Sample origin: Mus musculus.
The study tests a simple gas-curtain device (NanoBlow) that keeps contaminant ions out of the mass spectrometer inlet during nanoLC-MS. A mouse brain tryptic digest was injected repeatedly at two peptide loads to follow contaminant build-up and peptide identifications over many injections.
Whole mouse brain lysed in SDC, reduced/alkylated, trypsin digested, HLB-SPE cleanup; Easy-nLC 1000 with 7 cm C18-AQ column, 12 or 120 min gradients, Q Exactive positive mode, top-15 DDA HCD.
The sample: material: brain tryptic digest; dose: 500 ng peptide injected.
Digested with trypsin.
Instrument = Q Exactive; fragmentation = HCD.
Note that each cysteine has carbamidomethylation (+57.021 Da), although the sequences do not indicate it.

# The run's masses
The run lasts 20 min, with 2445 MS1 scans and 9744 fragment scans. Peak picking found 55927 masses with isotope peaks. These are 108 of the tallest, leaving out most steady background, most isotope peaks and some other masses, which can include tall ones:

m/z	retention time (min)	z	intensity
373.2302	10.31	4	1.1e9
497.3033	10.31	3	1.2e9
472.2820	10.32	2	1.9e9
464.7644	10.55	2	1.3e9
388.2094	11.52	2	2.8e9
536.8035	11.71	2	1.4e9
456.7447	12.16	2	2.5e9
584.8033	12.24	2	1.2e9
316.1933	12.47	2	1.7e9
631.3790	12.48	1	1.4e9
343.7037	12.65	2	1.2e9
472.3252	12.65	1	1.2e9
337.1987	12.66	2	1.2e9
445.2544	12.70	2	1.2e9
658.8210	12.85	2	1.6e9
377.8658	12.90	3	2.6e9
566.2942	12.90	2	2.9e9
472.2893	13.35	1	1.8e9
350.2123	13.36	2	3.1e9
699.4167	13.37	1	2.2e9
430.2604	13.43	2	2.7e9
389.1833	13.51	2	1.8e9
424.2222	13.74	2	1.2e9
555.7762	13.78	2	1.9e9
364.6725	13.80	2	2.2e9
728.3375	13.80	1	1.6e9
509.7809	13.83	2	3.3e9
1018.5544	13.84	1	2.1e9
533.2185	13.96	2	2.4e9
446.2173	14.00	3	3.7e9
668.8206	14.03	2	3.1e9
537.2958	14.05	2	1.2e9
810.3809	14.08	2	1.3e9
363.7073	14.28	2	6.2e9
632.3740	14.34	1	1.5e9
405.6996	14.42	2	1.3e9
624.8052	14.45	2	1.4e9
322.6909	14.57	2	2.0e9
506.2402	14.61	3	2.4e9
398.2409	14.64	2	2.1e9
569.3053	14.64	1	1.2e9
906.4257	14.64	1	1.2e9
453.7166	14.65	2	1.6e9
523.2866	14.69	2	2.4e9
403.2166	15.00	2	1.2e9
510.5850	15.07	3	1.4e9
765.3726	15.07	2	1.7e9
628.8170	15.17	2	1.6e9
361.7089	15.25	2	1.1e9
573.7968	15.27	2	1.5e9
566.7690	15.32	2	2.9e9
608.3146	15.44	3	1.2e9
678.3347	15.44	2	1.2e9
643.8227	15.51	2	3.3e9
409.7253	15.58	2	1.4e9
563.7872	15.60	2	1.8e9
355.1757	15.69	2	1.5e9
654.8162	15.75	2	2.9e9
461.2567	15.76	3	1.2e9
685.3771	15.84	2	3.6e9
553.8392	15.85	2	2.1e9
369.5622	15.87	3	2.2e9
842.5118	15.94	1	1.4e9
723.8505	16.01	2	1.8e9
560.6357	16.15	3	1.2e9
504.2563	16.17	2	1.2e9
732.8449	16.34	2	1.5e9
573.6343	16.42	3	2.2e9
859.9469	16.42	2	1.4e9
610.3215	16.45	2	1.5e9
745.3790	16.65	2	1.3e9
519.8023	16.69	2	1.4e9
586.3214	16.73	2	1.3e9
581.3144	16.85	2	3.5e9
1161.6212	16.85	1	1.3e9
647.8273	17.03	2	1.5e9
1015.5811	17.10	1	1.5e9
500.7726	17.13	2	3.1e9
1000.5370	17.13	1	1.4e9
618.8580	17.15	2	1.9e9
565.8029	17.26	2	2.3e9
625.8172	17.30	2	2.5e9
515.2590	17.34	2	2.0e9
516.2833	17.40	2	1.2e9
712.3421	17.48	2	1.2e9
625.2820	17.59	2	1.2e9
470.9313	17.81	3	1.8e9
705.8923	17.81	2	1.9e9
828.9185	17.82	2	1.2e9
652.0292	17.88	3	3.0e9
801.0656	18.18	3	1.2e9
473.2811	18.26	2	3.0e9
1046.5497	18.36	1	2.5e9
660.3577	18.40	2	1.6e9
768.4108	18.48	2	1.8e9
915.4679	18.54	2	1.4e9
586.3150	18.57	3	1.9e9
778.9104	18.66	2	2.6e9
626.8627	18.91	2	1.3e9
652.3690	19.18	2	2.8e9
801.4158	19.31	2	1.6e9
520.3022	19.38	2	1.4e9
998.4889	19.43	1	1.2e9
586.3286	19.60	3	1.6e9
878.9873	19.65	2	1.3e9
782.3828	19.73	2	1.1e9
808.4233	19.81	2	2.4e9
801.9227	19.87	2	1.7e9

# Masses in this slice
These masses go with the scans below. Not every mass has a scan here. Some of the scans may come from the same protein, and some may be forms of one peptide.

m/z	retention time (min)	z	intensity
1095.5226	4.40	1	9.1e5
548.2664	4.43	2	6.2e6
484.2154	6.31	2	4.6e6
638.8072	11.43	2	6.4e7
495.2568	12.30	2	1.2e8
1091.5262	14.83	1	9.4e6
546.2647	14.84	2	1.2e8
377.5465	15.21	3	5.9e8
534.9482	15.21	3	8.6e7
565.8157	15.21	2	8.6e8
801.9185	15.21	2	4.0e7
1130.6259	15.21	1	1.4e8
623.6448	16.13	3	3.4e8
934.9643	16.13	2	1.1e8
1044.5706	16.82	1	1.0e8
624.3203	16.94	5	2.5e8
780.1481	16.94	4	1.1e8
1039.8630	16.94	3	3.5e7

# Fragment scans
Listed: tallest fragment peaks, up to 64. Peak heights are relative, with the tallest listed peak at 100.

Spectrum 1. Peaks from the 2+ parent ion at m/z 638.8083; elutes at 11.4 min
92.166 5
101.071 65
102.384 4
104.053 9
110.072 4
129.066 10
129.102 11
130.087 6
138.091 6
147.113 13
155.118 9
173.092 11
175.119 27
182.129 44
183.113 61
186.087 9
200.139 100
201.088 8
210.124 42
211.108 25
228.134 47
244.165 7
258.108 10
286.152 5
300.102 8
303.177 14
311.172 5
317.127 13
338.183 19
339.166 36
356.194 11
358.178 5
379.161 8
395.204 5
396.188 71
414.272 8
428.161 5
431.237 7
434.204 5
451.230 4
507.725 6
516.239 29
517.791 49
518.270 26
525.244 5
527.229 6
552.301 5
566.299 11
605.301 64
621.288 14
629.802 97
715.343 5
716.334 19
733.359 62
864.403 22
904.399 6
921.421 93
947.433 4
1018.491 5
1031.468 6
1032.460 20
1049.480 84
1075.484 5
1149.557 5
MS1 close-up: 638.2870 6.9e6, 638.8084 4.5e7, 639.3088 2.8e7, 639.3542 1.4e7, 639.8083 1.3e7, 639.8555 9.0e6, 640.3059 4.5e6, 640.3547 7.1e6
Annotated peaks: 175.119: y1 +R, 303.177: y2 +Q, 431.237: y3 +Q, 518.270: y4 +S, 605.301: y5 +S, 733.359: y6 +Q, 864.403: y7 +M, 921.421: y8 +G, 1049.480: y9 +Q, 525.244: y9++, 228.134: b2 +QV, 356.194: b3 +Q, 286.152: y2-NH3, 715.343: y6-H2O, 716.334: y6-NH3, 358.178: y6-H2O++, 904.399: y8-NH3, 1031.468: y9-H2O, 1032.460: y9-NH3, 516.239: y9-H2O++, 210.124: b2-H2O, 211.108: b2-NH3, 338.183: b3-H2O, 339.166: b3-NH3, 395.204: b4-H2O, 396.188: b4-NH3, 527.229: b5-NH3, 101.071: a1, 200.139: a2, 629.802: p-H2O++, 186.087: int QG, 317.127: int QGM, 104.053: immonium M
Best match: QVQGMQSSQQR, confident

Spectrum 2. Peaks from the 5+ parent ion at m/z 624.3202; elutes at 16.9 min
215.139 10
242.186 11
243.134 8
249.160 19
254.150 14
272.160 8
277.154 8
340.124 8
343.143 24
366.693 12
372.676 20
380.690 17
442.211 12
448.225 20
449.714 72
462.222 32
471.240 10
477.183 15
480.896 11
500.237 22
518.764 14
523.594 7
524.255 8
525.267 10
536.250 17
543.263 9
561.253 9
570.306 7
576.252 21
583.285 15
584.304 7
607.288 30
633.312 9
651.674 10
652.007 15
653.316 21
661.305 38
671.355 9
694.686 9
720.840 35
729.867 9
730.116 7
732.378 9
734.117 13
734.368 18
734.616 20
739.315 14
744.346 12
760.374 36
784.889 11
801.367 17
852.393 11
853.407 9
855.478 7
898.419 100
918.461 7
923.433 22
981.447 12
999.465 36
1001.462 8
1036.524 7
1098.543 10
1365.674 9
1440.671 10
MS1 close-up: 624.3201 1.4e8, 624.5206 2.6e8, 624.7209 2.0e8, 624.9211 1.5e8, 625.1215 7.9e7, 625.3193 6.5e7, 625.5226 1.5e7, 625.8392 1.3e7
Annotated peaks: 536.250: y4, 607.288: y5 +A, 744.346: y6 +H, 372.676: y6++, 801.367: y7 +G, 898.419: y8 +P, 449.714: y8++, 999.465: y9 +T, 500.237: y9++, 1098.543: y10 +V, 1440.671: y13 +PNM, 720.840: y13++, 480.896: y13+++, 784.889: y14++ +K, 523.594: y14+++, 651.674: y18+++, 694.686: y19+++ +E, 732.378: y20+++ +L, 272.160: b3 +ALS, 661.305: b6 +DHH, 760.374: b7 +V, 380.690: b7++, 923.433: b8 +Y, 462.222: b8++, 1036.524: b9 +L, 518.764: b9++, 583.285: b10++ +E, 254.150: b3-H2O, 653.316: b12-H2O++, 633.312: a6, 215.139: int TL, 242.186: int LK, 243.134: int LE, 249.160: int YL-CO, 277.154: int YL, 340.124: int SDH, 343.143: int PNM, 442.211: int PNMV, 471.240: int KPNM, 477.183: int SDHH, 543.263: int PNMVT, 652.007: y18+++ iso1
Best match: ALSDHHVYLEGTLLKPNMVTPGHACTQK, confident

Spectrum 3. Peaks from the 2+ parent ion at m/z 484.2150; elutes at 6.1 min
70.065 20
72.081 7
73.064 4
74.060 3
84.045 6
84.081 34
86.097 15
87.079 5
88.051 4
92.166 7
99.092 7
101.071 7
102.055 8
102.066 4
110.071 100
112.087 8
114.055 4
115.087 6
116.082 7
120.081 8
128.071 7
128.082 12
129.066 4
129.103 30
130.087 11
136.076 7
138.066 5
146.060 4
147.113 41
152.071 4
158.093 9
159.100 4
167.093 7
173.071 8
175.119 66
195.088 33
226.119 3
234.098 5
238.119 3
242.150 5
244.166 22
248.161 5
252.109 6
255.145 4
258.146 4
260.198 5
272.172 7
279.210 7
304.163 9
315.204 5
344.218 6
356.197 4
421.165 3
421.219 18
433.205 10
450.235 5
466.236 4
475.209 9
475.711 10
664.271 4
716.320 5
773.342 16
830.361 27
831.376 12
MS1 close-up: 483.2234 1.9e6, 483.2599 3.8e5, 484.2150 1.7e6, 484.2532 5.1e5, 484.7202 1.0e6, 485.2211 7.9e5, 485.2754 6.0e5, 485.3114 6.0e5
Annotated peaks: 175.119: y1 +R, 304.163: y2 +E, 433.205: y3 +E, 716.320: y6 +PAD, 773.342: y7 +G, 830.361: y8 +G, 195.088: b2 +HG, 252.109: b3 +G, 664.271: b7, 158.093: y1-NH3, 234.098: b3-H2O, 167.093: a2, 475.209: p-H2O++, 226.119: int GPA, 70.065: immonium P, 84.045: immonium E-H2O, 102.055: immonium E, 110.071: immonium H, 112.087: immonium R-NH3, 475.711: p-H2O++ iso1
Best match: HGGPADEER, confident

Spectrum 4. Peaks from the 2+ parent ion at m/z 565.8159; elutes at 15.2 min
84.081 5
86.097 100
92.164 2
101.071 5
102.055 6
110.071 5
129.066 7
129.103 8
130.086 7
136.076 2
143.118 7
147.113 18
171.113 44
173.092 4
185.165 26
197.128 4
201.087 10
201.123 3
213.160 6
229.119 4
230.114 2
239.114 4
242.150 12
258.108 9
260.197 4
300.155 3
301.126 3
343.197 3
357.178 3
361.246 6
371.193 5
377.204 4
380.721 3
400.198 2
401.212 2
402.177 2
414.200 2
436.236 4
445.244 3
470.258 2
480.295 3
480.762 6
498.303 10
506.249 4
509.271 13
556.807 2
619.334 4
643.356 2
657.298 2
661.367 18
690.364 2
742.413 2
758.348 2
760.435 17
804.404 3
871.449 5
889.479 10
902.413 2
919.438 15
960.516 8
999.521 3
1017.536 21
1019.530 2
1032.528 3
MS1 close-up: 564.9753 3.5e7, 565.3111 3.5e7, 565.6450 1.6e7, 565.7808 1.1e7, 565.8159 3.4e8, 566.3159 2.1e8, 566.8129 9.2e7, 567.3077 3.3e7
Annotated peaks: 147.113: y1 +K, 260.197: y2 +L, 361.246: y3 +T, 498.303: y4 +H, 661.367: y5 +Y, 760.435: y6 +V, 380.721: y6++, 889.479: y7 +E, 445.244: y7++, 960.516: y8 +A, 480.762: y8++, 1017.536: y9 +G, 509.271: y9++, 171.113: b2 +LG, 242.150: b3 +A, 371.193: b4 +E, 470.258: b5 +V, 129.103: y1-H2O, 130.086: y1-NH3, 480.295: y4-H2O, 643.356: y5-H2O, 436.236: y7-H2O++, 999.521: y9-H2O, 143.118: a2, 343.197: a4, 556.807: p-H2O++, 101.071: int GA-CO, 129.066: int GA, 173.092: int AE-CO, 201.087: int AE, 201.123: int EV-CO, 229.119: int EV, 239.114: int HT, 258.108: int GAE, 300.155: int AEV, 357.178: int GAEV, 400.198: int VYH, 402.177: int YHT, 84.081: immonium K-NH3, 86.097: immonium L/I, 102.055: immonium E, 110.071: immonium H, 136.076: immonium Y
Best match: LGAEVYHTLK, confident

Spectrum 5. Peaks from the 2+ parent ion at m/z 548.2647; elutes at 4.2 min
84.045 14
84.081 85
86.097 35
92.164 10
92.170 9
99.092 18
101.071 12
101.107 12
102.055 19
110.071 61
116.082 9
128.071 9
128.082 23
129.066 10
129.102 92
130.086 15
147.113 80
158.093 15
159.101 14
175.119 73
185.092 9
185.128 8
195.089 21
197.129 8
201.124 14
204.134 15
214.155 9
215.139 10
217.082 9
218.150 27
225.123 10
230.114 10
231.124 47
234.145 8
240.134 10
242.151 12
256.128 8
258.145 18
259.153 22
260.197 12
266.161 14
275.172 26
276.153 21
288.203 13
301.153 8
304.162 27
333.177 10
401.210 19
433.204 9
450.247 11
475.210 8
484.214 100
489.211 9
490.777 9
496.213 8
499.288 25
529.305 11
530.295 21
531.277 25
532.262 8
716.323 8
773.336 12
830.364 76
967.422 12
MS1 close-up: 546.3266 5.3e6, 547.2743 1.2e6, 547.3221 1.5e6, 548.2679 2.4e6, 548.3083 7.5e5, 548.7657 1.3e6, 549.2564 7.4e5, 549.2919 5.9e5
Compared with scan 3, the neutral mass is about 128.10 Da heavier. The peaks in common include scan 3's y1, y2, y3, y6, y7 and y8.
Annotated peaks: 175.119: y1 +R, 304.162: y2 +E, 433.204: y3 +E, 716.323: y6 +PAD, 773.336: y7 +G, 830.364: y8 +G, 967.422: y9 +H, 484.214: y9++, 266.161: b2 +KH, 158.093: y1-NH3, 475.210: y9-H2O++, 101.107: a1, 84.045: immonium E-H2O, 84.081: immonium K-NH3, 102.055: immonium E, 110.071: immonium H
Best match: KHGGPADEER, confident

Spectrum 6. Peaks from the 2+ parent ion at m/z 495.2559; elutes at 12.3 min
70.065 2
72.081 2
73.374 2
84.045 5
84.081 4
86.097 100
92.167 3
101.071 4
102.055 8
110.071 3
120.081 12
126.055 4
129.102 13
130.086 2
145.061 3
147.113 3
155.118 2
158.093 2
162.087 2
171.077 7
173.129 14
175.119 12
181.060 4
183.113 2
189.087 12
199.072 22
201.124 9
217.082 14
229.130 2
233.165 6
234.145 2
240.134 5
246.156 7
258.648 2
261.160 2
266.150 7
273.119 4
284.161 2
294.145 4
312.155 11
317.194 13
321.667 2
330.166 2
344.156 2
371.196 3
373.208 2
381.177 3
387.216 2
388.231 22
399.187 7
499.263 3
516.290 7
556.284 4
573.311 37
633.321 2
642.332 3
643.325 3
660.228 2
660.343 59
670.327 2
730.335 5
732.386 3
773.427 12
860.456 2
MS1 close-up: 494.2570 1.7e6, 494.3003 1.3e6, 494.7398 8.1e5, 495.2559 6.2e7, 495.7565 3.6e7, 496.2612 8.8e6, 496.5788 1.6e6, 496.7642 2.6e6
Annotated peaks: 175.119: y1 +R, 246.156: y2 +A, 317.194: y3 +A, 388.231: y4 +A, 516.290: y5 +Q, 258.648: y5++, 573.311: y6 +G, 660.343: y7 +S, 773.427: y8 +L, 387.216: y8++, 860.456: y9 +S, 217.082: b2 +ES, 330.166: b3 +L, 158.093: y1-NH3, 229.130: y2-NH3, 499.263: y5-NH3, 556.284: y6-NH3, 642.332: y7-H2O, 321.667: y7-H2O++, 199.072: b2-H2O, 312.155: b3-H2O, 399.187: b4-H2O, 102.055: a1, 189.087: a2, 145.061: int SG, 173.129: int SL-CO, 183.113: int SL-H2O, 201.124: int SL, 273.119: int SGQ, 344.156: int SGQA, 84.045: immonium E-H2O, 86.097: immonium L/I, 101.071: immonium Q
Best match: ESLSGQAAAR, probable

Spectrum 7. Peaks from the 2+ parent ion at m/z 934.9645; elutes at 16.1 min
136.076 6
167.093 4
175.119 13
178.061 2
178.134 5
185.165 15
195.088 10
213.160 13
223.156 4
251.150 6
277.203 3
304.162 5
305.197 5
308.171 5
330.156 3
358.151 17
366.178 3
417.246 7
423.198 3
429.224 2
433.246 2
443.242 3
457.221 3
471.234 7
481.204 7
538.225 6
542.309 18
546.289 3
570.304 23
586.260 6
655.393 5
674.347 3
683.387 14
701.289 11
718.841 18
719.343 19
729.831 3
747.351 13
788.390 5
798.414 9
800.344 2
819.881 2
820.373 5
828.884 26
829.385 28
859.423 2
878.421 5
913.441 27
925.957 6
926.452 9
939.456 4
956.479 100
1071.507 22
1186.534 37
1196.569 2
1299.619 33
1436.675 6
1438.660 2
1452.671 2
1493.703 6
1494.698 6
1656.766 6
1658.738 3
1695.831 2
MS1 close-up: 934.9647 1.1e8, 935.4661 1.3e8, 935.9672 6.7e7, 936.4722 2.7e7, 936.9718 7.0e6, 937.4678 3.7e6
Annotated peaks: 175.119: y1 +R, 304.162: y2 +E, 417.246: y3 +I, 546.289: y4 +E, 674.347: y5 +Q, 788.390: y6 +N, 859.423: y7 +A, 956.479: y8 +P, 1071.507: y9 +D, 1186.534: y10 +D, 1299.619: y11 +L, 1436.675: y12 +H, 718.841: y12++, 1493.703: y13 +G, 747.351: y13++, 1656.766: y14 +Y, 828.884: y14++, 878.421: y15++ +V, 213.160: b2 +IV, 433.246: b4 +YG, 570.304: b5 +H, 683.387: b6 +L, 798.414: b7 +D, 913.441: b8 +D, 457.221: b8++, 1452.671: b13, 939.456: y8-NH3, 819.881: y14-H2O++, 820.373: y14-NH3++, 185.165: a2, 542.309: a5, 655.393: a6, 925.957: p-H2O++, 926.452: p-NH3++, 167.093: int GH-CO, 195.088: int GH, 223.156: int HL-CO, 251.150: int HL, 308.171: int GHL, 358.151: int YGH, 366.178: int HLD, 423.198: int GHLD, 471.234: int YGHL, 481.204: int HLDD, 136.076: immonium Y, 719.343: y12++ iso1, 829.385: y14++ iso1, 1494.698: y13 iso1
Best match: IVYGHLDDPANQEIER, confident

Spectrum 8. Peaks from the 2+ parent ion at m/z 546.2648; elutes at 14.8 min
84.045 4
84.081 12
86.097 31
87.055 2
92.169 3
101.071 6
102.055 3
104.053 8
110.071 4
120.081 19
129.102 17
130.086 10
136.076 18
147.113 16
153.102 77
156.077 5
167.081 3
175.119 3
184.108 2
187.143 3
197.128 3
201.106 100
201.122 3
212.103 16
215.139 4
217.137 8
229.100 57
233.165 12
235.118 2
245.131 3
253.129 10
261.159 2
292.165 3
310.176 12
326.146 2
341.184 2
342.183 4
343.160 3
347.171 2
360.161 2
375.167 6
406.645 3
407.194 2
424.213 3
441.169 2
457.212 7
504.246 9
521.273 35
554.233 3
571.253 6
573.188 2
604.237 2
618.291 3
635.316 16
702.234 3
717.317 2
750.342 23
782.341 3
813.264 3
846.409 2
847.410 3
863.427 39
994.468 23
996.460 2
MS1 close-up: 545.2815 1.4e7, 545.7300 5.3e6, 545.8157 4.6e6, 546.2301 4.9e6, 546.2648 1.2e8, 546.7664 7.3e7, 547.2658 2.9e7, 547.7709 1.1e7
Annotated peaks: 147.113: y1 +K, 310.176: y2 +Y, 521.273: y4 +PN, 635.316: y5 +N, 750.342: y6 +D, 863.427: y7 +I, 994.468: y8 +M, 229.100: b2 +PM, 342.183: b3 +I, 457.212: b4 +D, 571.253: b5 +N, 129.102: y1-H2O, 130.086: y1-NH3, 292.165: y2-H2O, 407.194: y3-NH3, 504.246: y4-NH3, 618.291: y5-NH3, 554.233: b5-NH3, 201.106: a2, 184.108: int NP-CO, 212.103: int NP, 217.137: int MI-CO, 245.131: int MI, 326.146: int NPN, 343.160: int IDN, 360.161: int MID, 375.167: int PNY, 84.081: immonium K-NH3, 86.097: immonium L/I, 87.055: immonium N, 104.053: immonium M, 136.076: immonium Y
Best match: PMIDNPNYK, confident

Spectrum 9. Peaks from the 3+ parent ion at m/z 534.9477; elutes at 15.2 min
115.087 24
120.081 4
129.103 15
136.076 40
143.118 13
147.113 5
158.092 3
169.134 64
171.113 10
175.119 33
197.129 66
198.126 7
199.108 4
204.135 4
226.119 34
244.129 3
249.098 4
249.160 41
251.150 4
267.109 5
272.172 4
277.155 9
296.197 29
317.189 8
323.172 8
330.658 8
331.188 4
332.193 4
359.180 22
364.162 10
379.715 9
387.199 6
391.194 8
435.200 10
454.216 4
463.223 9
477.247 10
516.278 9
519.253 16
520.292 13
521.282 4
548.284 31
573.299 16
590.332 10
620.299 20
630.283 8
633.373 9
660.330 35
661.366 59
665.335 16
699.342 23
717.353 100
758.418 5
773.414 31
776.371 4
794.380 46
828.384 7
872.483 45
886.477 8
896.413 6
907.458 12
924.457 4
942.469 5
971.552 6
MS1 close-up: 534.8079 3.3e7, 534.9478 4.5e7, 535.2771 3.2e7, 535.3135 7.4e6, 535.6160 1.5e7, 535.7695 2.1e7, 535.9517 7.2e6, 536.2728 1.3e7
Annotated peaks: 175.119: y1 +R, 391.194: y3 +TD, 519.253: y4 +Q, 620.299: y5 +T, 717.353: y6 +P, 359.180: y6++, 942.469: y8 +PQ, 435.200: b4, 548.284: b5 +I, 661.366: b6 +I, 331.188: b6++, 758.418: b7 +P, 379.715: b7++, 886.477: b8 +Q, 158.092: y1-NH3, 699.342: y6-H2O, 828.384: y7-NH3, 924.457: y8-H2O, 463.223: y8-NH3++, 520.292: a5, 633.373: a6, 323.172: int PQP, 364.162: int PEH, 477.247: int PEHI, 590.332: int PEHII
Best match: APEHIIPQPTQTDR, confident

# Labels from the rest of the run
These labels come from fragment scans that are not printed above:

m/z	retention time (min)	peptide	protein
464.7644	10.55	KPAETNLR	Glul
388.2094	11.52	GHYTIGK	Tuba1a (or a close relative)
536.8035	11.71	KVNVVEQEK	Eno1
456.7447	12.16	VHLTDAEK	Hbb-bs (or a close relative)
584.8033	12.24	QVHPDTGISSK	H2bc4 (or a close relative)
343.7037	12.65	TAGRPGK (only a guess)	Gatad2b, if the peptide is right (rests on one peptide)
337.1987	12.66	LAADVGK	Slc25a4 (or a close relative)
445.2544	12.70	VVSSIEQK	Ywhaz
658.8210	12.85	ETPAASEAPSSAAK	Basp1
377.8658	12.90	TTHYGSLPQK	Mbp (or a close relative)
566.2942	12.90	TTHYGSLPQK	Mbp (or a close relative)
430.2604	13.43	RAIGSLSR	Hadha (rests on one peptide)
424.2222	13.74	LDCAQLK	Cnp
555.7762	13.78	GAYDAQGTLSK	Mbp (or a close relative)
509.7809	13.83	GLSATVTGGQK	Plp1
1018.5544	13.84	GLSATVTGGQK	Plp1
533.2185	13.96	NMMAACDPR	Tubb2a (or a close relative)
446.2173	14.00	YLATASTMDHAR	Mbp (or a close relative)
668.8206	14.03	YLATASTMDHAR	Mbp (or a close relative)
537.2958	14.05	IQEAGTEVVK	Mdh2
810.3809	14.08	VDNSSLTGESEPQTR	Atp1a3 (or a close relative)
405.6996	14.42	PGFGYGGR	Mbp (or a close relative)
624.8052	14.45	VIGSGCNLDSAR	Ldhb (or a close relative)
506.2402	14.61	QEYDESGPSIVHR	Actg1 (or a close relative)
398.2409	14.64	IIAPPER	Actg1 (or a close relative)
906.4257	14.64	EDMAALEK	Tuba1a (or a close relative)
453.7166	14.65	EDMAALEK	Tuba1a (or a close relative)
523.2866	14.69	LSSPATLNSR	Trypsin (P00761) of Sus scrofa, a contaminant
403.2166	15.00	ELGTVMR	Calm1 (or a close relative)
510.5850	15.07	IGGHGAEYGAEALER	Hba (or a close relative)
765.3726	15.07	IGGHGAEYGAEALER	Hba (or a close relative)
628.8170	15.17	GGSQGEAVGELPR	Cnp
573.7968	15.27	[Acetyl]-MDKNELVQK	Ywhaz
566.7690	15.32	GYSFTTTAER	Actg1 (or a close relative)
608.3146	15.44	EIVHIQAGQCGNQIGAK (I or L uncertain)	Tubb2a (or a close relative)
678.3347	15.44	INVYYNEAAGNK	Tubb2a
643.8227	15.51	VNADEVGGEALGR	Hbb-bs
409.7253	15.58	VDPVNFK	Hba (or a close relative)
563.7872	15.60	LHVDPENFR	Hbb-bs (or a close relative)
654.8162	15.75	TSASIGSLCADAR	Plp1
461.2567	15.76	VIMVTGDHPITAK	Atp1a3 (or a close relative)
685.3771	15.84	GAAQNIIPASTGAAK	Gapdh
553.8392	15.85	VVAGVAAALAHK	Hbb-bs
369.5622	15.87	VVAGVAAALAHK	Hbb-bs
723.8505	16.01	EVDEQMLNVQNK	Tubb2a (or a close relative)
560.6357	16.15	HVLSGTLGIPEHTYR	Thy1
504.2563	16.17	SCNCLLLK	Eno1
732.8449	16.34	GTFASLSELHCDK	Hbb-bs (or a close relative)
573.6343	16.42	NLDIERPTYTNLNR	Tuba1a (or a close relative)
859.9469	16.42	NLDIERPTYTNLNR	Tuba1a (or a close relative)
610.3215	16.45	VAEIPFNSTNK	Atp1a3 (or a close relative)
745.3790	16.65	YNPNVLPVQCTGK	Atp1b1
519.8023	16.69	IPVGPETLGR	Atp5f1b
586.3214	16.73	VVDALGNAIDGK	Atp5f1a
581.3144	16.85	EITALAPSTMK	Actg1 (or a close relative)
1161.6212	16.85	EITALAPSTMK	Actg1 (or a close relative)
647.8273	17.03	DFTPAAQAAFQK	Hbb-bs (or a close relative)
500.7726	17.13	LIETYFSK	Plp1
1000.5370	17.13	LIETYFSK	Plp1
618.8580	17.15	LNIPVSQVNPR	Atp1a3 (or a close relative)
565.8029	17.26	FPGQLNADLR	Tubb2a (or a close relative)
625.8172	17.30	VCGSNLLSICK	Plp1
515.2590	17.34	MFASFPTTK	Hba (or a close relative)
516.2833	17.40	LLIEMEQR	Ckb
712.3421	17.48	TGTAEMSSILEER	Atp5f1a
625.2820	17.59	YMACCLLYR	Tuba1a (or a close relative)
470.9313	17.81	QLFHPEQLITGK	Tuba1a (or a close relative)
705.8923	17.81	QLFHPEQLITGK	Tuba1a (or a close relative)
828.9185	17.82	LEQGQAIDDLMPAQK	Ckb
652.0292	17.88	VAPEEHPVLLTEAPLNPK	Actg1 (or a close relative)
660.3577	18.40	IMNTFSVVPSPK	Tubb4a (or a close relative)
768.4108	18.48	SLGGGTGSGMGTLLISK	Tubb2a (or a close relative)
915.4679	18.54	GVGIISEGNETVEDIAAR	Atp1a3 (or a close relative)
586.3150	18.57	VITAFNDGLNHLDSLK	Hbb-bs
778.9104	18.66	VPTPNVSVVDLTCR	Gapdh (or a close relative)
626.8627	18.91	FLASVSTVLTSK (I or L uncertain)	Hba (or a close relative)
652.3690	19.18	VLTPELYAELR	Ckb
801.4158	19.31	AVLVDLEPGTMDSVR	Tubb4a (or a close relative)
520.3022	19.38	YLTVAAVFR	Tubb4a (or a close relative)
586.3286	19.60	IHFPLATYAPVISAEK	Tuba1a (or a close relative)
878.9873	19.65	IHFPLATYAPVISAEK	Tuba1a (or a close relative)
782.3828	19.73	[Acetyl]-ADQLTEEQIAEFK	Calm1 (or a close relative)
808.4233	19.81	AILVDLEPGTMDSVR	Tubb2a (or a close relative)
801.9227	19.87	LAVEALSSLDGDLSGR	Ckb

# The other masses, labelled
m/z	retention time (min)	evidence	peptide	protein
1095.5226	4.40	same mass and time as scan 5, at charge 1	KHGGPADEER	Sod1
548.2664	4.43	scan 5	KHGGPADEER	Sod1
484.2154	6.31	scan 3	HGGPADEER	Sod1
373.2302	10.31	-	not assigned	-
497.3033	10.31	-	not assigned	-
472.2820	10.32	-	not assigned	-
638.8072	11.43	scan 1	QVQGMQSSQQR	Atp6v1g2
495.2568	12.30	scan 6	ESLSGQAAAR	Uqcrfs1
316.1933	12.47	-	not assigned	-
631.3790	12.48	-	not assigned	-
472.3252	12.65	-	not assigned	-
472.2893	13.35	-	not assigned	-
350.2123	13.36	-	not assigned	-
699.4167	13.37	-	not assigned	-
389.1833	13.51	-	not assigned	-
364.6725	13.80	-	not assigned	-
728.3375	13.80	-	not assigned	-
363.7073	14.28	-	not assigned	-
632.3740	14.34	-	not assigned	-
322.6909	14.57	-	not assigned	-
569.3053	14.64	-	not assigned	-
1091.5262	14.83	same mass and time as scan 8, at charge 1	PMIDNPNYK	Canx
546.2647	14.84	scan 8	PMIDNPNYK	Canx
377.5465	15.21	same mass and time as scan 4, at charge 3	LGAEVYHTLK	Eno2
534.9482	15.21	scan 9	APEHIIPQPTQTDR	Map1a
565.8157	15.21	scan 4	LGAEVYHTLK	Eno2
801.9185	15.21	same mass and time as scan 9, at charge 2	APEHIIPQPTQTDR	Map1a
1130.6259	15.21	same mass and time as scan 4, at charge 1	LGAEVYHTLK	Eno2
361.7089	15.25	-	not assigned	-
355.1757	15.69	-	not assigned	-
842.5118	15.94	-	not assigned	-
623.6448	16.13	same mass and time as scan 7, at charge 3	IVYGHLDDPANQEIER	Aco2
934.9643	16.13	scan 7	IVYGHLDDPANQEIER	Aco2
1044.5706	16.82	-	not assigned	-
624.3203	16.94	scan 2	ALSDHHVYLEGTLLKPNMVTPGHACTQK	Aldoa
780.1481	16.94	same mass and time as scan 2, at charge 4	ALSDHHVYLEGTLLKPNMVTPGHACTQK	Aldoa
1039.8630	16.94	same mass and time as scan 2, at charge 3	ALSDHHVYLEGTLLKPNMVTPGHACTQK	Aldoa
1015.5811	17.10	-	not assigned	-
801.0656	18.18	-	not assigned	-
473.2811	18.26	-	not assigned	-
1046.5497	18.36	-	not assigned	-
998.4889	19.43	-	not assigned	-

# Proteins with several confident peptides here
- Scans 3 and 5: 2 peptides of Superoxide dismutase [Cu-Zn] (Sod1, P08228). These scans cover residues 71-80 of its 154 residues.